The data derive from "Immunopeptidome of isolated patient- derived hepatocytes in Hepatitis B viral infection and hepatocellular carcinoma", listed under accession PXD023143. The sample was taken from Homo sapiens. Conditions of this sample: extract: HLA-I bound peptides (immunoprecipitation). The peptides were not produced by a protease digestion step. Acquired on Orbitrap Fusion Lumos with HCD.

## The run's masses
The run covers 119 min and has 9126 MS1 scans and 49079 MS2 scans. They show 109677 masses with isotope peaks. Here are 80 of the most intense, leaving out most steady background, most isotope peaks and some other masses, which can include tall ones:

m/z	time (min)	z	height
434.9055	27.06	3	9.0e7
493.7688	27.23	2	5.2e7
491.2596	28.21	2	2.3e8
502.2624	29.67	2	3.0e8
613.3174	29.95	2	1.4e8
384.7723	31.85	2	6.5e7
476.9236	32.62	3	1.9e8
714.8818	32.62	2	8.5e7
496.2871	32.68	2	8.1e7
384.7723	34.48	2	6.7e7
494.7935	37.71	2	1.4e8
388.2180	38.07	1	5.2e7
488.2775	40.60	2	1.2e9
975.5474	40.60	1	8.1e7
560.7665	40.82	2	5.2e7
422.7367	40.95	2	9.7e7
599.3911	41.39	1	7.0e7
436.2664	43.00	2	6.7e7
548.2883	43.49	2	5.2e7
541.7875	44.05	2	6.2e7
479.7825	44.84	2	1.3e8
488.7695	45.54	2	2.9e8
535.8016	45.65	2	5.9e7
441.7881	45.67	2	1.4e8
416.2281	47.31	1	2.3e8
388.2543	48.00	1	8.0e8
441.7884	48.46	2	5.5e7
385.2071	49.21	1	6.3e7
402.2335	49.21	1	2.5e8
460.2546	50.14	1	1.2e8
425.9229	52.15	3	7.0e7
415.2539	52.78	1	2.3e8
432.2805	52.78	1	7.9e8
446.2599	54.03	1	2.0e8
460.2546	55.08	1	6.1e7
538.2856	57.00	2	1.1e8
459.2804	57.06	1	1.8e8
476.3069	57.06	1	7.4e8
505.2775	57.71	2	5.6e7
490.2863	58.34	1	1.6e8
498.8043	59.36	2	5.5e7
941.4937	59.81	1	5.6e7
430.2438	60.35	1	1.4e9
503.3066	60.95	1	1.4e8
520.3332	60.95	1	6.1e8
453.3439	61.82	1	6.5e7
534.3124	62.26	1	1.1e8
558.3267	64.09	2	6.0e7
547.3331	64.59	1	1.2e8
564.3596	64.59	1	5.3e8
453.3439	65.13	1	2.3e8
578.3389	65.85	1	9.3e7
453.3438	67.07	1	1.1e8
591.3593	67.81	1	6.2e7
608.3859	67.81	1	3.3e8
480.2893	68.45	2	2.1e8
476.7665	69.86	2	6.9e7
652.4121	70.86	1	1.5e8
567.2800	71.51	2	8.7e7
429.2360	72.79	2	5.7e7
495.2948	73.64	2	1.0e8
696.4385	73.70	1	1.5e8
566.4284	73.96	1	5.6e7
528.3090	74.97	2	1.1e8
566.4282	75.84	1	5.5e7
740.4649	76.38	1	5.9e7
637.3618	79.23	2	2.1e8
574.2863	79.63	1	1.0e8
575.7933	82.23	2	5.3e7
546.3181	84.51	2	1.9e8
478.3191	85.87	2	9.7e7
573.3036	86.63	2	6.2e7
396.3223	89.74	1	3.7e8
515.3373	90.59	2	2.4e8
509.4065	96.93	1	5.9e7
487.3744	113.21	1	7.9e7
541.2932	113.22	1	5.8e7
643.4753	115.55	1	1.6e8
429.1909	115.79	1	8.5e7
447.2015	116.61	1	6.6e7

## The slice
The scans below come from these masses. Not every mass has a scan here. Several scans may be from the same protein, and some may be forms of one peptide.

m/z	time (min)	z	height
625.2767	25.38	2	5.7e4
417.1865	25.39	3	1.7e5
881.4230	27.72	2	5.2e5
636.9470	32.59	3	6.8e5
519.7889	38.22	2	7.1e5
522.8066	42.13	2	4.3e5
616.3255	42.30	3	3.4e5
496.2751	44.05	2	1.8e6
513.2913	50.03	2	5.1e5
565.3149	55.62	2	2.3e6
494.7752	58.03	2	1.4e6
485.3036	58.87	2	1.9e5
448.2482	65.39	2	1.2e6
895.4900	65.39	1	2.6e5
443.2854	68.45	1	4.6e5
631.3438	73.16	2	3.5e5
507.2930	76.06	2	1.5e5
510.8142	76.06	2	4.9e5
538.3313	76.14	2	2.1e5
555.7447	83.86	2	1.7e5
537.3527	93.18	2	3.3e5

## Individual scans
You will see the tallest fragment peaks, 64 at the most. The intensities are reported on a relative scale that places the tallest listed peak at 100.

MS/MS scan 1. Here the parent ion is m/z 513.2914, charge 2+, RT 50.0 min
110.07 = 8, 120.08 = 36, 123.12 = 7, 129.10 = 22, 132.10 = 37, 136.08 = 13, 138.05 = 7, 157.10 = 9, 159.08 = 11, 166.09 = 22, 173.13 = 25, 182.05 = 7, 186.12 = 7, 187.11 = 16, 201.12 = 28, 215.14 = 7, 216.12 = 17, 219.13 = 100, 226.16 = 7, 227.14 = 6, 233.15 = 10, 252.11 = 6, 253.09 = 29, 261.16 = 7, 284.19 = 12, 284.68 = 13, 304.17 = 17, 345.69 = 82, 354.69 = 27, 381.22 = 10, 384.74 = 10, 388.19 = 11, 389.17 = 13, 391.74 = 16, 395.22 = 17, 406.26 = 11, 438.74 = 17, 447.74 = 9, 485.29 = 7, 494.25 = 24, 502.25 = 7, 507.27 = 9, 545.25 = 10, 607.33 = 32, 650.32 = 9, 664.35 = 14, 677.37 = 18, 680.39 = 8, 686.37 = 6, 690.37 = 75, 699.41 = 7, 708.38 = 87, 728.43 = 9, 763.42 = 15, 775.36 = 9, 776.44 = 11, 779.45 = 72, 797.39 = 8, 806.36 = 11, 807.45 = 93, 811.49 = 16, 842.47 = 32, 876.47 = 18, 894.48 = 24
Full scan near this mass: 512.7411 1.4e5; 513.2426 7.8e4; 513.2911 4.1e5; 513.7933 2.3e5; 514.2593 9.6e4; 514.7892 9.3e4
Likeliest peptide: RHAELTVSL
Est. probability: 90%
Competing matches: PRPQGATVSL (5%)
More than one peptide fits the precursor and some of the fragments.
Protein: RNA-binding protein 43 (RBM43, Q6ZSC3)
Explained peaks (best match):
110.07  imm H
132.10  y(1)
187.11  int VS
201.12  y(2)-H2O
215.14  int LT
219.13  y(2)
304.17  b(5)^2
345.69  b(6)-H2O^2
354.69  b(6)^2
395.22  b(7)-H2O^2
438.74  b(8)-H2O^2
447.74  b(8)^2
494.25  b(4)
607.33  b(5)
680.39  a(6)
690.37  b(6)-H2O
708.38  b(6)
779.45  a(7)
807.45  b(7)
876.47  b(8)-H2O
894.48  b(8)

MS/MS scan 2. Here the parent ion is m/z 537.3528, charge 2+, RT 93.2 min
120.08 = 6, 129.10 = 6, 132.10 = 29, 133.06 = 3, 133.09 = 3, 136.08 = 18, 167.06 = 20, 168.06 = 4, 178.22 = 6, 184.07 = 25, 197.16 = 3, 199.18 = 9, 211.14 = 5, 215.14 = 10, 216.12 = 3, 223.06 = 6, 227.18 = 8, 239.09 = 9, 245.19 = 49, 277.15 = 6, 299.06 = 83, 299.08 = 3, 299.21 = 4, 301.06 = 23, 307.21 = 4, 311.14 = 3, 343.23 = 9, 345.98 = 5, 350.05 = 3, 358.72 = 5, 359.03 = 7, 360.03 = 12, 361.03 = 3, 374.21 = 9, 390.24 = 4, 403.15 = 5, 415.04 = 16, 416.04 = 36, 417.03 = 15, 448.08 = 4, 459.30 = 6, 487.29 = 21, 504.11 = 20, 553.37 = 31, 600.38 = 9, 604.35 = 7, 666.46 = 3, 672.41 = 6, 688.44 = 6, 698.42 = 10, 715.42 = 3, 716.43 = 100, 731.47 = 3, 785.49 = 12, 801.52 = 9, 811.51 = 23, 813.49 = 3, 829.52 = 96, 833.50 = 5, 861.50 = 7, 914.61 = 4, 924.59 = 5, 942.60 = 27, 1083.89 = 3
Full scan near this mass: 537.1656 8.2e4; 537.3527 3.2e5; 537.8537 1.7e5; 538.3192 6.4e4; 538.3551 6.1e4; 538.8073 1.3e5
Likeliest peptide: KTLPIYLLL
Est. probability: 99%
Competing matches: -
Protein: Proteoglycan 4 (PRG4, Q92954)
Explained peaks:
132.10  y(1)
136.08  imm Y
211.14  int LP
215.14  int TL
227.18  y(2)-H2O
245.19  y(2)
277.15  int IY
343.23  b(3)
358.72  b(6)^2
374.21  int PIY
390.24  int IYL
487.29  int LPIY
553.37  b(5)
600.38  int PIYLL
688.44  a(6)
698.42  b(6)-H2O
716.43  b(6)
731.47  y(6)
801.52  a(7)
811.51  b(7)-H2O
829.52  b(7)
914.61  a(8)
924.59  b(8)-H2O
942.60  b(8)

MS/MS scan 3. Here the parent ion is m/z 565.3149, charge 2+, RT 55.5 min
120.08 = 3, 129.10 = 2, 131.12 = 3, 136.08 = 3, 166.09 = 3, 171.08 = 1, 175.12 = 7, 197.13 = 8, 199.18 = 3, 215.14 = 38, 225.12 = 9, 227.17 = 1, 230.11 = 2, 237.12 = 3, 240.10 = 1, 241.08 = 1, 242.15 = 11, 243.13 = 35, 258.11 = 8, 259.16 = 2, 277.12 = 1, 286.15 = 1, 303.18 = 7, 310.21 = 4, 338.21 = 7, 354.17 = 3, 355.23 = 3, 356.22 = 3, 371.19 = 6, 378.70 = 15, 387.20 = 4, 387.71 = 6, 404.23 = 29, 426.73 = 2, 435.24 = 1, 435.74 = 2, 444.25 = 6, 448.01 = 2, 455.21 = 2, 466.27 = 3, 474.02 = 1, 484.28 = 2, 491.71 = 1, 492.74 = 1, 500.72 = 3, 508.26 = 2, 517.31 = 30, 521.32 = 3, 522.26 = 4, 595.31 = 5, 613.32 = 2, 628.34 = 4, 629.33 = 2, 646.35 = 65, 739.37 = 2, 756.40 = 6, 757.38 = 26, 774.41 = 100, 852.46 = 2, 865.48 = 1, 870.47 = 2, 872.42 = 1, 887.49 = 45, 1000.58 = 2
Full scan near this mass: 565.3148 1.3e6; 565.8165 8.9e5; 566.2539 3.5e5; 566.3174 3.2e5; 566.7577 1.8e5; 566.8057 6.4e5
Likeliest peptide: ELIQEITQR
Est. probability: 99%
Competing matches: -
Protein: Radixin (RDX, P35241)
Explained peaks:
175.12  y(1)
199.18  int LI-CO
215.14  a(2)
225.12  b(2)-H2O
227.17  int LI
230.11  int TQ
240.10  int QE-H2O
242.15  int IQ
243.13  b(2)
258.11  int QE
259.16  y(4)^2
286.15  y(2)-NH3
303.18  y(2)
338.21  b(3)-H2O
355.23  int LIQ
356.22  b(3)
371.19  int IQE
378.70  y(6)-H2O^2
387.20  y(3)-NH3
387.71  y(6)^2
404.23  y(3)
435.24  y(7)-H2O^2
435.74  y(7)-NH3^2
444.25  y(7)^2
466.27  b(4)-H2O
484.28  b(4)
517.31  y(4)
595.31  b(5)-H2O
613.32  b(5)
628.34  y(5)-H2O
629.33  y(5)-NH3
646.35  y(5)
756.40  y(6)-H2O
757.38  y(6)-NH3
774.41  y(6)
870.47  y(7)-NH3
887.49  y(7)
1000.58  y(8)

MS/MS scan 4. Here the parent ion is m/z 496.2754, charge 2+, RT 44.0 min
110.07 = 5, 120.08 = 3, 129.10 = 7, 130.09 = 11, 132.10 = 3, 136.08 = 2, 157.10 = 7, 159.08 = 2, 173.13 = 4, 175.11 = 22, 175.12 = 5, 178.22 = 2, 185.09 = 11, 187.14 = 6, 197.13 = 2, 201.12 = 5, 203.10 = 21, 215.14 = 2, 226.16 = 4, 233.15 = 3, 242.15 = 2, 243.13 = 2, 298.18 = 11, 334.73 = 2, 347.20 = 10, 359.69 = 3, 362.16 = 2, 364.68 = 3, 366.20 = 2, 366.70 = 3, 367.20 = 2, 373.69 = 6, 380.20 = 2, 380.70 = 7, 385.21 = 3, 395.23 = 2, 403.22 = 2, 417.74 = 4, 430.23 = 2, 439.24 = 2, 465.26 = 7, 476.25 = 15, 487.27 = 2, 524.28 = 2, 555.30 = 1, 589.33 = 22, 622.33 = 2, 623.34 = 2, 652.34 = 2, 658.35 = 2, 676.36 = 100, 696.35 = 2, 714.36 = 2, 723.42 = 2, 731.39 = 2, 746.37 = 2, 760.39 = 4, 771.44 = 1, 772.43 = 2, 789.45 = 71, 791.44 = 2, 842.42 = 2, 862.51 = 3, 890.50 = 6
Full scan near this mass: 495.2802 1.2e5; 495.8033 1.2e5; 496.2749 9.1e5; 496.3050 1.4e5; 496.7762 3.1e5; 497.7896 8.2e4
Likeliest peptide: TTISLETAR
Est. probability: 99%
Competing matches: -
Protein: Uncharacterized protein C1orf54 (C1orf54, Q8WWF1)
Explained peaks:
173.13  int IS-CO
175.11  a(2)
175.12  y(1)
185.09  b(2)-H2O
187.14  int TI-CO
197.13  int TI-H2O
201.12  int IS
203.10  b(2)
215.14  int TI
243.13  int LE
298.18  b(3)-H2O
347.20  y(3)
385.21  b(4)-H2O
395.23  y(7)^2
403.22  b(4)
476.25  y(4)
487.27  precursor-H2O^2
589.33  y(5)
658.35  y(6)-H2O
676.36  y(6)
771.44  y(7)-H2O
789.45  y(7)
890.50  y(8)

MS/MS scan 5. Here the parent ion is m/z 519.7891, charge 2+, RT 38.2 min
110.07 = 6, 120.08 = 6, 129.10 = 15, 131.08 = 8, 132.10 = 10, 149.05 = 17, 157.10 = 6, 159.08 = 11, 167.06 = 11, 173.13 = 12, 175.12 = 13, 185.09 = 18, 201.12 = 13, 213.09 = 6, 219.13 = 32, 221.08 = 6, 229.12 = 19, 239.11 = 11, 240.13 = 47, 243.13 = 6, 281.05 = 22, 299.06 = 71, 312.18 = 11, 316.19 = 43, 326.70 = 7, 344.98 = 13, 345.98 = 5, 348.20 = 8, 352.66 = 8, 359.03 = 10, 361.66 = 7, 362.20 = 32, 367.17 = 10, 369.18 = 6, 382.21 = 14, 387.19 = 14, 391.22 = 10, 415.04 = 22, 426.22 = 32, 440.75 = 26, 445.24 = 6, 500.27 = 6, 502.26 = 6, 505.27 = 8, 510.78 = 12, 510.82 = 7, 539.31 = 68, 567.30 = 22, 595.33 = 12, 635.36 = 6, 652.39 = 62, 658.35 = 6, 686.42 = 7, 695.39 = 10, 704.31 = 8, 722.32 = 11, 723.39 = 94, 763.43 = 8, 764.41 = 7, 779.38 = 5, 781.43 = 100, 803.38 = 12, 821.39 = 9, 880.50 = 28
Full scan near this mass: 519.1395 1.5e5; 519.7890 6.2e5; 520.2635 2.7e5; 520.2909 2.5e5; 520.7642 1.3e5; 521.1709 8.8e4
Likeliest peptide: GTVEILNHR
Est. probability: 99%
Competing matches: -
Protein: Oxysterol-binding protein-related protein 2 (OSBPL2, Q9H1P3)
Explained peaks:
110.07  imm H
131.08  a(2)
159.08  b(2)
173.13  int TV-CO
175.12  y(1)
201.12  int TV
229.12  int VE
240.13  b(3)-H2O
243.13  int EI
312.18  y(2)
326.70  y(5)^2
369.18  b(4)-H2O
382.21  y(6)-H2O^2
387.19  b(4)
391.22  y(6)^2
426.22  y(3)
440.75  y(7)^2
500.27  b(5)
510.78  precursor-H2O^2
539.31  y(4)
635.36  y(5)-NH3
652.39  y(5)
763.43  y(6)-H2O
764.41  y(6)-NH3
781.43  y(6)
880.50  y(7)

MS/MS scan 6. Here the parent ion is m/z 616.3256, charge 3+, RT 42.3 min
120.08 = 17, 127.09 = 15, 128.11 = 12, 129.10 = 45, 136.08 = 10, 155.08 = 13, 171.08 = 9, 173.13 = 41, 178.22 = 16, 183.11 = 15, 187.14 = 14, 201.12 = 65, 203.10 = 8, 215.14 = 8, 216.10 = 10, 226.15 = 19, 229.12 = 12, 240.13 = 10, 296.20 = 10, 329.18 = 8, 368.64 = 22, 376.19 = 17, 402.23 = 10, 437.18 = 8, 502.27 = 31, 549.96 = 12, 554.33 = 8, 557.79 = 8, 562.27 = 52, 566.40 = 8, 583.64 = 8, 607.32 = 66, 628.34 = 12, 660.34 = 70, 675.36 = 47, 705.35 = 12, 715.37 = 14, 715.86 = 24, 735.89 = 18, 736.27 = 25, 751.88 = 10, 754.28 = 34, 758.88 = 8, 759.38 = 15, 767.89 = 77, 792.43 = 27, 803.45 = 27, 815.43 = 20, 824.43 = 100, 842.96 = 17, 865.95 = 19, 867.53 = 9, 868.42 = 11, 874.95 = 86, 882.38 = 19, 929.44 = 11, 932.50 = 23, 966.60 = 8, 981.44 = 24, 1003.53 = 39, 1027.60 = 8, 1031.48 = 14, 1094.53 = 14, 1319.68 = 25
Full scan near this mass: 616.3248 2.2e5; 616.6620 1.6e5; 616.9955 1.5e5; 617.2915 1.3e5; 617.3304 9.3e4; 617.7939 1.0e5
Likeliest peptide: unassigned

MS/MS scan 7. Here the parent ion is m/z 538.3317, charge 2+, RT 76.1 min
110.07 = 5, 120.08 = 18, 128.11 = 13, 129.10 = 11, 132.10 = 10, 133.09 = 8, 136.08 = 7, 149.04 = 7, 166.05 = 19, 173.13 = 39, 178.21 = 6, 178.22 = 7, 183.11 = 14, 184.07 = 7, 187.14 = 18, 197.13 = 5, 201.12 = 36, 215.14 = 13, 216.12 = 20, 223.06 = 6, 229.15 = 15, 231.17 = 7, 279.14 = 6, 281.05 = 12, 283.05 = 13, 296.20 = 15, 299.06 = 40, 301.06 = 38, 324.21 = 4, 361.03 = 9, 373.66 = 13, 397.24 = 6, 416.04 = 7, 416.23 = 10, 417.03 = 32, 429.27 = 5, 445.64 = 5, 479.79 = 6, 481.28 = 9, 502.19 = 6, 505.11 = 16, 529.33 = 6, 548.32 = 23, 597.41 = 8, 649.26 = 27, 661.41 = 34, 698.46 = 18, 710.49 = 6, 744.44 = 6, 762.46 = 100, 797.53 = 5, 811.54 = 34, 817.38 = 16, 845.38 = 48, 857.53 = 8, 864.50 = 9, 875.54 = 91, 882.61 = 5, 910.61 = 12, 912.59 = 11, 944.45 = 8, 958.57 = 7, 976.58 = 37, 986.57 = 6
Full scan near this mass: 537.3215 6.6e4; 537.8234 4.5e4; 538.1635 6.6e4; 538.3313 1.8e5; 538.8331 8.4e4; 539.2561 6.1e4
Likeliest peptide: VTLTIRLLM[Oxidation]
Est. probability: 99%
Competing matches: -
Protein: Poly(rC)-binding protein 1 (PCBP1, Q15365) (or a close relative)
Explained peaks:
166.05  y(1)
173.13  a(2)
183.11  b(2)-H2O
201.12  b(2)
215.14  y(2)-CH4SO
279.14  y(2)
296.20  b(3)-H2O
397.24  b(4)-H2O
429.27  y(7)-H2O^2
479.79  y(8)-H2O^2
529.33  precursor-H2O^2
548.32  y(4)
597.41  y(5)-CH4SO
661.41  y(5)
698.46  y(6)-CH4SO
744.44  y(6)-H2O
762.46  y(6)
797.53  b(7)
811.54  y(7)-CH4SO
857.53  y(7)-H2O
875.54  y(7)
882.61  a(8)
910.61  b(8)
912.59  y(8)-CH4SO
958.57  y(8)-H2O
976.58  y(8)

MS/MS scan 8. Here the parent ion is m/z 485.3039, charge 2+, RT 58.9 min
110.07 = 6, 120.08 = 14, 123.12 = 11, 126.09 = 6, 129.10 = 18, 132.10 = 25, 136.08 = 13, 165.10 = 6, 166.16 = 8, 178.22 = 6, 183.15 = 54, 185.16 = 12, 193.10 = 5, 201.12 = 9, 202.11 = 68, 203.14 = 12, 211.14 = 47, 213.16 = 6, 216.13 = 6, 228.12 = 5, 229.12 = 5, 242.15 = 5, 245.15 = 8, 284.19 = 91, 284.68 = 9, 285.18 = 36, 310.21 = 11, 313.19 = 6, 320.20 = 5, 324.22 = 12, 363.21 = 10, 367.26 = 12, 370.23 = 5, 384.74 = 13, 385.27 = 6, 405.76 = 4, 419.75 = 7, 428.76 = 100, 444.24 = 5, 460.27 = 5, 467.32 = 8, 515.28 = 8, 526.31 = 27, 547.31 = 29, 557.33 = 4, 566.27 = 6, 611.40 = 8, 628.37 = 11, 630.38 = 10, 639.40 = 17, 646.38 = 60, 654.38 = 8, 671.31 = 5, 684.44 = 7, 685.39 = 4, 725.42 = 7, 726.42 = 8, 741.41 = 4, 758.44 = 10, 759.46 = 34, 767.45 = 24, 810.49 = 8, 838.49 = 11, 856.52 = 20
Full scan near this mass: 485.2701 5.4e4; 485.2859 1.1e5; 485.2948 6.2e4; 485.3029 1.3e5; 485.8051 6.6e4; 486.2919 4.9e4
Likeliest peptide: IPLVSKEAL
Est. probability: 99%
Competing matches: -
Protein: Unconventional myosin-IXa (MYO9A, B2RTY4)
Explained peaks:
132.10  y(1)
183.15  a(2)
185.16  int LV-CO
203.14  y(2)
211.14  b(2)
213.16  int LV
216.13  int SK
310.21  int PLV
419.75  b(8)^2
428.76  y(8)^2
444.24  int VSKE
460.27  y(4)
547.31  y(5)
628.37  y(6)-H2O
646.38  y(6)
654.38  int PLVSKE
759.46  y(7)
856.52  y(8)

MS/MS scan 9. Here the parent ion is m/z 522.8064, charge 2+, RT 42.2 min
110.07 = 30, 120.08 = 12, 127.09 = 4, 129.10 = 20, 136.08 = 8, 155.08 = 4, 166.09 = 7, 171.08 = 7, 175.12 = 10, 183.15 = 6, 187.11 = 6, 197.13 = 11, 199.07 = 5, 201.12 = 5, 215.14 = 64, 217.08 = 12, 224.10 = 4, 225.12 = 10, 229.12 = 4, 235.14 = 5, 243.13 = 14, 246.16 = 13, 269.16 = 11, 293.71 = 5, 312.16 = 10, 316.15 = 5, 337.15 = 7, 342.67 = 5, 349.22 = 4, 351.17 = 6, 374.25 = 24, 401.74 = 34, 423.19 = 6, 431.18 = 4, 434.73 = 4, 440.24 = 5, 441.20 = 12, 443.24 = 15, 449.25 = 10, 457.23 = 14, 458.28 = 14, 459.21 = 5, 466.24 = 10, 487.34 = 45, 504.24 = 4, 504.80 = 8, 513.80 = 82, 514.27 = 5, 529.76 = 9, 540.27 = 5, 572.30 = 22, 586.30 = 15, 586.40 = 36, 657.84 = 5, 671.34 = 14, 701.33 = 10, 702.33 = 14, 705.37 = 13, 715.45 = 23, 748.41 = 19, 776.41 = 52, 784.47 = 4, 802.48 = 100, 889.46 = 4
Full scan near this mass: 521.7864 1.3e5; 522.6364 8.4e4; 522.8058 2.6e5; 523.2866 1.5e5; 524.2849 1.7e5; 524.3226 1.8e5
Likeliest peptide: ELSEVLKAR
Est. probability: 99%
Competing matches: -
Protein: Golgin subfamily A member 4 (GOLGA4, Q13439)
Explained peaks:
175.12  y(1)
199.07  int SE-H2O
201.12  int LS
215.14  a(2)
217.08  int SE
225.12  b(2)-H2O
229.12  int EV
243.13  b(2)
246.16  y(2)
293.71  y(5)^2
312.16  b(3)-H2O
316.15  int SEV
349.22  y(6)-H2O^2
374.25  y(3)
401.74  y(7)^2
441.20  b(4)-H2O
458.28  y(8)^2
459.21  b(4)
487.34  y(4)
513.80  precursor-H2O^2
540.27  b(5)-H2O
586.40  y(5)
715.45  y(6)
784.47  y(7)-H2O
802.48  y(7)

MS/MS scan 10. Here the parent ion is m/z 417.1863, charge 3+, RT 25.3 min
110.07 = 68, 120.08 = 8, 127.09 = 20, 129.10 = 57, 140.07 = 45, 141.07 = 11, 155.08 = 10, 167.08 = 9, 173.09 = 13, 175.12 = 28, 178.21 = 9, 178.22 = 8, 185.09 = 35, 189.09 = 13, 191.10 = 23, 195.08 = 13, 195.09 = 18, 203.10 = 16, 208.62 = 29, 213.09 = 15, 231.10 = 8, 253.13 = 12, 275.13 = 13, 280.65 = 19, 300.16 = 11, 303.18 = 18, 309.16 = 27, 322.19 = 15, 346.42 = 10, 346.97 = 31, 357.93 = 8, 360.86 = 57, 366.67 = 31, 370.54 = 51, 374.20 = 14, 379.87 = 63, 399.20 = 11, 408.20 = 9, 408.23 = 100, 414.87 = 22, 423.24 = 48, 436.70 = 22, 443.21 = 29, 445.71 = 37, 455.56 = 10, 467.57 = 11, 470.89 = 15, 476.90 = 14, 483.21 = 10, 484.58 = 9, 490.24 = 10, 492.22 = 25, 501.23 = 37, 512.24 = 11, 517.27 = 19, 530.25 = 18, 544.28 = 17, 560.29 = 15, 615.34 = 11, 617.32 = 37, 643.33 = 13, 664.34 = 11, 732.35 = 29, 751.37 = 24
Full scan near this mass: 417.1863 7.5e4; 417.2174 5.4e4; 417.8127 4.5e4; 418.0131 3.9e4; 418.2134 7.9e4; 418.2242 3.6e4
Likeliest peptide: ETEGTDGHTFR
Est. probability: 99%
Competing matches: -
Protein: Nucleoside diphosphate phosphatase ENTPD5 (ENTPD5, O75356)
Explained peaks:
110.07  imm H
120.08  imm F
175.12  y(1)
203.10  a(2)
213.09  b(2)-H2O
231.10  b(2)
280.65  y(4)^2
300.16  y(5)-H2O^2
309.16  y(5)^2
322.19  y(2)
366.67  y(6)^2
408.20  y(7)-H2O^2
423.24  y(3)
436.70  y(8)-H2O^2
445.71  y(8)^2
501.23  y(9)-H2O^2
560.29  y(4)
617.32  y(5)
732.35  y(6)

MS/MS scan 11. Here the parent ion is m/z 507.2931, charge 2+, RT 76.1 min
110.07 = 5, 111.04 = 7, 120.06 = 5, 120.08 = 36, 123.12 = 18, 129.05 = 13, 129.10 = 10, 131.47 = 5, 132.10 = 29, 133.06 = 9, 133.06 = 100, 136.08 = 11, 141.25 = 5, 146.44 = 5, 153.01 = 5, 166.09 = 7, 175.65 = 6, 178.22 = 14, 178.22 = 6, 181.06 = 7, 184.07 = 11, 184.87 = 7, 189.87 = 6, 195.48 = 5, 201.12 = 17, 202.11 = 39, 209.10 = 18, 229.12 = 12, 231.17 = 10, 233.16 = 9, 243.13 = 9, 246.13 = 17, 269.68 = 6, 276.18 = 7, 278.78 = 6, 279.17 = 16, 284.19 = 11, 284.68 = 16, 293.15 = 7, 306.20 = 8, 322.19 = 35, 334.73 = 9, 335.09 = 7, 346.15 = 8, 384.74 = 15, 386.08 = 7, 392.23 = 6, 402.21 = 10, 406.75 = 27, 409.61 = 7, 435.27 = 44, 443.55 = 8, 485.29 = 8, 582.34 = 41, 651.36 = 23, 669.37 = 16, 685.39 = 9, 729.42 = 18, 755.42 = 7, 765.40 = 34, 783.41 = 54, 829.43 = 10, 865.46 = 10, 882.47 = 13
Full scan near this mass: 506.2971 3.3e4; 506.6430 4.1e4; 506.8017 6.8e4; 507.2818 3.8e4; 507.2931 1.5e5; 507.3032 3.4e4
Likeliest peptide: AHILFSNVL
Est. probability: 99%
Competing matches: -
Protein: Ephexin-1 (NGEF, Q8N5V2)
Explained peaks:
110.07  imm H
120.08  imm F
132.10  y(1)
209.10  b(2)
231.17  y(2)
322.19  b(3)
435.27  b(4)
582.34  b(5)
651.36  b(6)-H2O
669.37  b(6)
755.42  a(7)
765.40  b(7)-H2O
783.41  b(7)
865.46  b(8)-NH3

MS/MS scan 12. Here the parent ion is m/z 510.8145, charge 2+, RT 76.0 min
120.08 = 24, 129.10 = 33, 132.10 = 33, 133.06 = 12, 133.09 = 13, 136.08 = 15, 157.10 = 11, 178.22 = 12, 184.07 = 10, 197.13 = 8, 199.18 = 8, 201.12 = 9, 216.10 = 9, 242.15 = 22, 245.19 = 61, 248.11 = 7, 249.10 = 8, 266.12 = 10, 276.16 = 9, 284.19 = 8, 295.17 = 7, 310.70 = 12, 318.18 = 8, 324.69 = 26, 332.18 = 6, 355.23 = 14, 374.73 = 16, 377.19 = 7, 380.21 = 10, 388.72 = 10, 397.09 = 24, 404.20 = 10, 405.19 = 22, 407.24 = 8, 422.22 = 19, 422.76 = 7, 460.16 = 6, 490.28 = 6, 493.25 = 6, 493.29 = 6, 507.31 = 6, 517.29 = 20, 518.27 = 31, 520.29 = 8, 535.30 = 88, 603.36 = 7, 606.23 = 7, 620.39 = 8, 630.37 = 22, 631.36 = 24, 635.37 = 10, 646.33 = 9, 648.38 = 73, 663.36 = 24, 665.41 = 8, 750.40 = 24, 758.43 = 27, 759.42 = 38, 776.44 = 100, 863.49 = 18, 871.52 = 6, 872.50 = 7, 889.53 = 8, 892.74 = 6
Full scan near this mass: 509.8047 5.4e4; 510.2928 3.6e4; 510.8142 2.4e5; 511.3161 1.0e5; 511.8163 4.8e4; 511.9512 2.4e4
Likeliest peptide: QHGVIIQLL
Est. probability: 99%
Competing matches: -
Protein: Rabankyrin-5 (ANKFY1, Q9P2R3)
Explained peaks:
129.10  int GV-CO
132.10  y(1)
157.10  int GV
242.15  int IQ
245.19  y(2)
248.11  b(2)-H2O
249.10  b(2)-NH3
266.12  b(2)
324.69  b(6)^2
355.23  y(3)-H2O
380.21  b(7)-NH3^2
388.72  b(7)^2
404.20  b(4)-H2O
405.19  b(4)-NH3
407.24  int HGVI
422.22  b(4)
507.31  a(5)
517.29  b(5)-H2O
518.27  b(5)-NH3
535.30  b(5)
620.39  a(6)
630.37  b(6)-H2O
631.36  b(6)-NH3
648.38  b(6)
758.43  b(7)-H2O
759.42  b(7)-NH3
776.44  b(7)
872.50  b(8)-NH3
889.53  b(8)

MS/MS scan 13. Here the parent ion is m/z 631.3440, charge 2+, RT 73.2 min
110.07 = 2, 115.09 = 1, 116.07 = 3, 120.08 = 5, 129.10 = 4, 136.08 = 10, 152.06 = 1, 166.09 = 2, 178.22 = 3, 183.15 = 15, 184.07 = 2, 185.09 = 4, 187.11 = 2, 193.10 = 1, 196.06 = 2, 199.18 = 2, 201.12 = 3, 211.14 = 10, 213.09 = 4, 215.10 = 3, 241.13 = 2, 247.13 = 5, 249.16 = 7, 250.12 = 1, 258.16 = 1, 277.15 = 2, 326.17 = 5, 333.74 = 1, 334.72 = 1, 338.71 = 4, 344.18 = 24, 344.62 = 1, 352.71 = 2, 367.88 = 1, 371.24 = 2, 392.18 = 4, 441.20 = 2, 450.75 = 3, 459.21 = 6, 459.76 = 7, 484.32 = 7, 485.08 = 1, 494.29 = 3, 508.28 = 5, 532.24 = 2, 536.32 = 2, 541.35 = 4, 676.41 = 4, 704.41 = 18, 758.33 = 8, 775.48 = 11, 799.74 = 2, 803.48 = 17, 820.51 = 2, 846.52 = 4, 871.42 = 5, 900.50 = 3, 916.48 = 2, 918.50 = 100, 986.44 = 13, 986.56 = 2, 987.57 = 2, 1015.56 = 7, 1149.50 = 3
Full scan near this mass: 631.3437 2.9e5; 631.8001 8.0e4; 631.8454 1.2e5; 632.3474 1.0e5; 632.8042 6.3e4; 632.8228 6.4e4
Likeliest peptide: TRLLGYVDPLD
Est. probability: 99%
Competing matches: -
Protein: Phosphatidylethanolamine N-methyltransferase (PEMT, Q9UBM1)
Explained peaks:
136.08  imm Y
183.15  int PL-CO
185.09  int DP-CO
187.11  int VD-CO
211.14  int PL
213.09  int DP
215.10  int VD
241.13  b(2)-NH3
247.13  y(2)
258.16  b(2)
326.17  y(3)-H2O
344.18  y(3)
352.71  b(6)^2
371.24  b(3)
441.20  y(4)-H2O
450.75  b(8)-H2O^2
459.21  y(4)
459.76  b(8)^2
484.32  b(4)
508.28  b(9)^2
541.35  b(5)
676.41  a(6)
704.41  b(6)
775.48  a(7)
803.48  b(7)
900.50  b(8)-H2O
918.50  b(8)
987.57  a(9)
1015.56  b(9)

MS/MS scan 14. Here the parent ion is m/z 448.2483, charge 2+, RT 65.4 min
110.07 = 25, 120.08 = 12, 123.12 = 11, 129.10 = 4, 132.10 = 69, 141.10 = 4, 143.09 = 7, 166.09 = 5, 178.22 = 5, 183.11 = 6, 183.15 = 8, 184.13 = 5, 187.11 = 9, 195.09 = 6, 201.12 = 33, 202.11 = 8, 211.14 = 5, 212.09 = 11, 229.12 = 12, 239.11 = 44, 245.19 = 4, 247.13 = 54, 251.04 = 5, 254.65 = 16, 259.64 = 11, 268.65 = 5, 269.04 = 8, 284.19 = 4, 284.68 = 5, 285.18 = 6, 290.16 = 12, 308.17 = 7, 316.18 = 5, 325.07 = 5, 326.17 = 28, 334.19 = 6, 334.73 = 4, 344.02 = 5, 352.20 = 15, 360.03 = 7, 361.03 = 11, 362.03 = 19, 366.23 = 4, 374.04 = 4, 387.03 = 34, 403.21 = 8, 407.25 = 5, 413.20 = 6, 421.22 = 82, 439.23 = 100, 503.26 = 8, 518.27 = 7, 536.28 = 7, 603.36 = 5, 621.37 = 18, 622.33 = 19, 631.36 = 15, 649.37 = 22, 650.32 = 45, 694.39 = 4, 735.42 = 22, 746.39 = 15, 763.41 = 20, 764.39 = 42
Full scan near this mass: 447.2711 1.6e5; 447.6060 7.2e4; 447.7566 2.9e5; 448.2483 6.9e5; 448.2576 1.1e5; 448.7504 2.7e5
Likeliest peptide: HTISPLDL
Est. probability: 99%
Competing matches: -
Protein: Poly(rC)-binding protein 1 (PCBP1, Q15365)
Explained peaks:
110.07  imm H
132.10  y(1)
183.11  int IS-H2O
183.15  int PL-CO
201.12  int IS
211.14  int PL
229.12  y(2)-H2O
239.11  b(2)
247.13  y(2)
259.64  b(5)-H2O^2
268.65  b(5)^2
326.17  int PLD
334.19  b(3)-H2O
352.20  b(3)
413.20  int SPLD
421.22  b(4)-H2O
439.23  b(4)
518.27  b(5)-H2O
536.28  b(5)
621.37  a(6)
631.36  b(6)-H2O
649.37  b(6)
746.39  b(7)-H2O
764.39  b(7)

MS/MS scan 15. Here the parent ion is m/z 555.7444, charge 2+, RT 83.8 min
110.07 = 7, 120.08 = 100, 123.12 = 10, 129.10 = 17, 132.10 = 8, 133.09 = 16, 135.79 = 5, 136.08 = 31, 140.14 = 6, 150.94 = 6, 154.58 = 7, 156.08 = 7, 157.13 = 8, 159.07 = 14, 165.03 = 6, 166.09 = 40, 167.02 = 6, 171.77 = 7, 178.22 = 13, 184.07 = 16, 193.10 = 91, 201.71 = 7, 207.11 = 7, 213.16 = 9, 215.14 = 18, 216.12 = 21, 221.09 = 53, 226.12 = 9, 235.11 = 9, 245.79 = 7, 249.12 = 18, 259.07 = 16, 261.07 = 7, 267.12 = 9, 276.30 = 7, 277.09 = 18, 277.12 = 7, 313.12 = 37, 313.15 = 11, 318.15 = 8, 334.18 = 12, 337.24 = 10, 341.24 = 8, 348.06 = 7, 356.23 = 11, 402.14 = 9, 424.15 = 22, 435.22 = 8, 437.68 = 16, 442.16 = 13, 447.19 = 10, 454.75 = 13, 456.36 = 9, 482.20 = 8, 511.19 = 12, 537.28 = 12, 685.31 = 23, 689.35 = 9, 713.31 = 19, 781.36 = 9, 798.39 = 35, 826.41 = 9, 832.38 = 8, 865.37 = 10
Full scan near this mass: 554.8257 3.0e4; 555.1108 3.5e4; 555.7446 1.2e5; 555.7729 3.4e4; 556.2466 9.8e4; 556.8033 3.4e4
Likeliest peptide: GYLTSFEM[Oxidation]F
Est. probability: 99%
Competing matches: -
Protein: Nucleoside diphosphate phosphatase ENTPD5 (ENTPD5, O75356)
Explained peaks:
120.08  imm F
136.08  imm Y
166.09  y(1)
193.10  a(2)
207.11  int SF-CO
215.14  int LT
221.09  b(2)
235.11  int SF
249.12  y(2)-CH4SO
259.07  int EM[Oxidation]-H2O
277.09  int EM[Oxidation]
277.12  int FE
313.12  y(2)
334.18  b(3)
424.15  y(3)-H2O
435.22  b(4)
442.16  y(3)
511.19  int SFEM[Oxidation]
713.31  y(6)-CH4SO

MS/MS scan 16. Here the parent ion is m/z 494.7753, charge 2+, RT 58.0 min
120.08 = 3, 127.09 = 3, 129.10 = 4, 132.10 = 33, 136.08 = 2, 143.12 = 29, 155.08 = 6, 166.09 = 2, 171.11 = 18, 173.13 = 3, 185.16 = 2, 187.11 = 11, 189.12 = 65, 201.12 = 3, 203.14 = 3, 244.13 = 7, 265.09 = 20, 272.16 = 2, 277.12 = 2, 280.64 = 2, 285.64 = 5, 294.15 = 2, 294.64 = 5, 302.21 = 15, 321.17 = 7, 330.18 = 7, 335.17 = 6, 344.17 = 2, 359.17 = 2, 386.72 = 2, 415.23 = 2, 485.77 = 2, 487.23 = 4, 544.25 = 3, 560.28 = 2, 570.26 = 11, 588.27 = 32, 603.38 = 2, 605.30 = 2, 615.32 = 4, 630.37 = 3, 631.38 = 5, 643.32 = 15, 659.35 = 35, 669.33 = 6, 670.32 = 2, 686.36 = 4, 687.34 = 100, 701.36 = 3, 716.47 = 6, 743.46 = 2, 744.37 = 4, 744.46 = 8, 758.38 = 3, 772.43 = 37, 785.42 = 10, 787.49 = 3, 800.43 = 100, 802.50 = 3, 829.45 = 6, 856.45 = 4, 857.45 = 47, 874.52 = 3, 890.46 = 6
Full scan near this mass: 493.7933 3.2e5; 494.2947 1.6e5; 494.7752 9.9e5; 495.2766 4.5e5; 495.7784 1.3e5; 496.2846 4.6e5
Likeliest peptide: SRDQTVLGL
Est. probability: 99%
Competing matches: -
Protein: Rabankyrin-5 (ANKFY1, Q9P2R3)
Explained peaks:
132.10  y(1)
171.11  y(2)-H2O
173.13  int TV-CO
189.12  y(2)
201.12  int TV
285.64  b(5)-H2O^2
294.64  b(5)^2
302.21  y(3)
335.17  b(6)-H2O^2
344.17  b(6)^2
359.17  b(3)
485.77  precursor-H2O^2
487.23  b(4)
560.28  a(5)
570.26  b(5)-H2O
588.27  b(5)
659.35  a(6)
669.33  b(6)-H2O
687.34  b(6)
772.43  a(7)
800.43  b(7)
829.45  a(8)
857.45  b(8)

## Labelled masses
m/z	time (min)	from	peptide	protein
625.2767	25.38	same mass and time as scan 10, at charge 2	ETEGTDGHTFR	ENTPD5
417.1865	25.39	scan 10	ETEGTDGHTFR	ENTPD5
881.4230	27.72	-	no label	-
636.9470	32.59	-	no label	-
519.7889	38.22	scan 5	GTVEILNHR	OSBPL2
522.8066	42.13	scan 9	ELSEVLKAR	GOLGA4
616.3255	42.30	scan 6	no label	-
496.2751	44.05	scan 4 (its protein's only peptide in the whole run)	TTISLETAR	C1orf54 (rests on one peptide)
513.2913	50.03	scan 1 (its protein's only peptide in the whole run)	RHAELTVSL	RBM43 (rests on one peptide)
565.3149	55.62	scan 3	ELIQEITQR	RDX
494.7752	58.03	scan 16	SRDQTVLGL	ANKFY1
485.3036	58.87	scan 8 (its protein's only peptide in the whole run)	IPLVSKEAL	MYO9A (rests on one peptide)
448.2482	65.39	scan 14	HTISPLDL	PCBP1
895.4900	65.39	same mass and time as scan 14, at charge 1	HTISPLDL	PCBP1
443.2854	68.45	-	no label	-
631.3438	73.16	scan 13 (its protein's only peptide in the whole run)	TRLLGYVDPLD	PEMT (rests on one peptide)
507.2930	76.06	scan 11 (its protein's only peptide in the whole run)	AHILFSNVL	NGEF (rests on one peptide)
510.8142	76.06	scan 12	QHGVIIQLL	ANKFY1
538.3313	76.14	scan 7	VTLTIRLLM[Oxidation]	PCBP1 (or a close relative)
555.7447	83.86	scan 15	GYLTSFEM[Oxidation]F	ENTPD5
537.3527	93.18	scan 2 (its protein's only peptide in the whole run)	KTLPIYLLL	PRG4 (rests on one peptide)

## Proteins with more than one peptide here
- Scans 7 and 14: 2 peptides of Poly(rC)-binding protein 1 (PCBP1, Q15365). These scans cover residues 12-20 and 228-235 of its 356 residues. 1 of the peptides could also come from a close relative.
- Scans 10 and 15: 2 peptides of Nucleoside diphosphate phosphatase ENTPD5 (ENTPD5, O75356). These scans cover residues 223-231 and 259-269 of its 428 residues.
- Scans 12 and 16: 2 peptides of Rabankyrin-5 (ANKFY1, Q9P2R3). These scans cover residues 587-595 and 814-822 of its 1169 residues.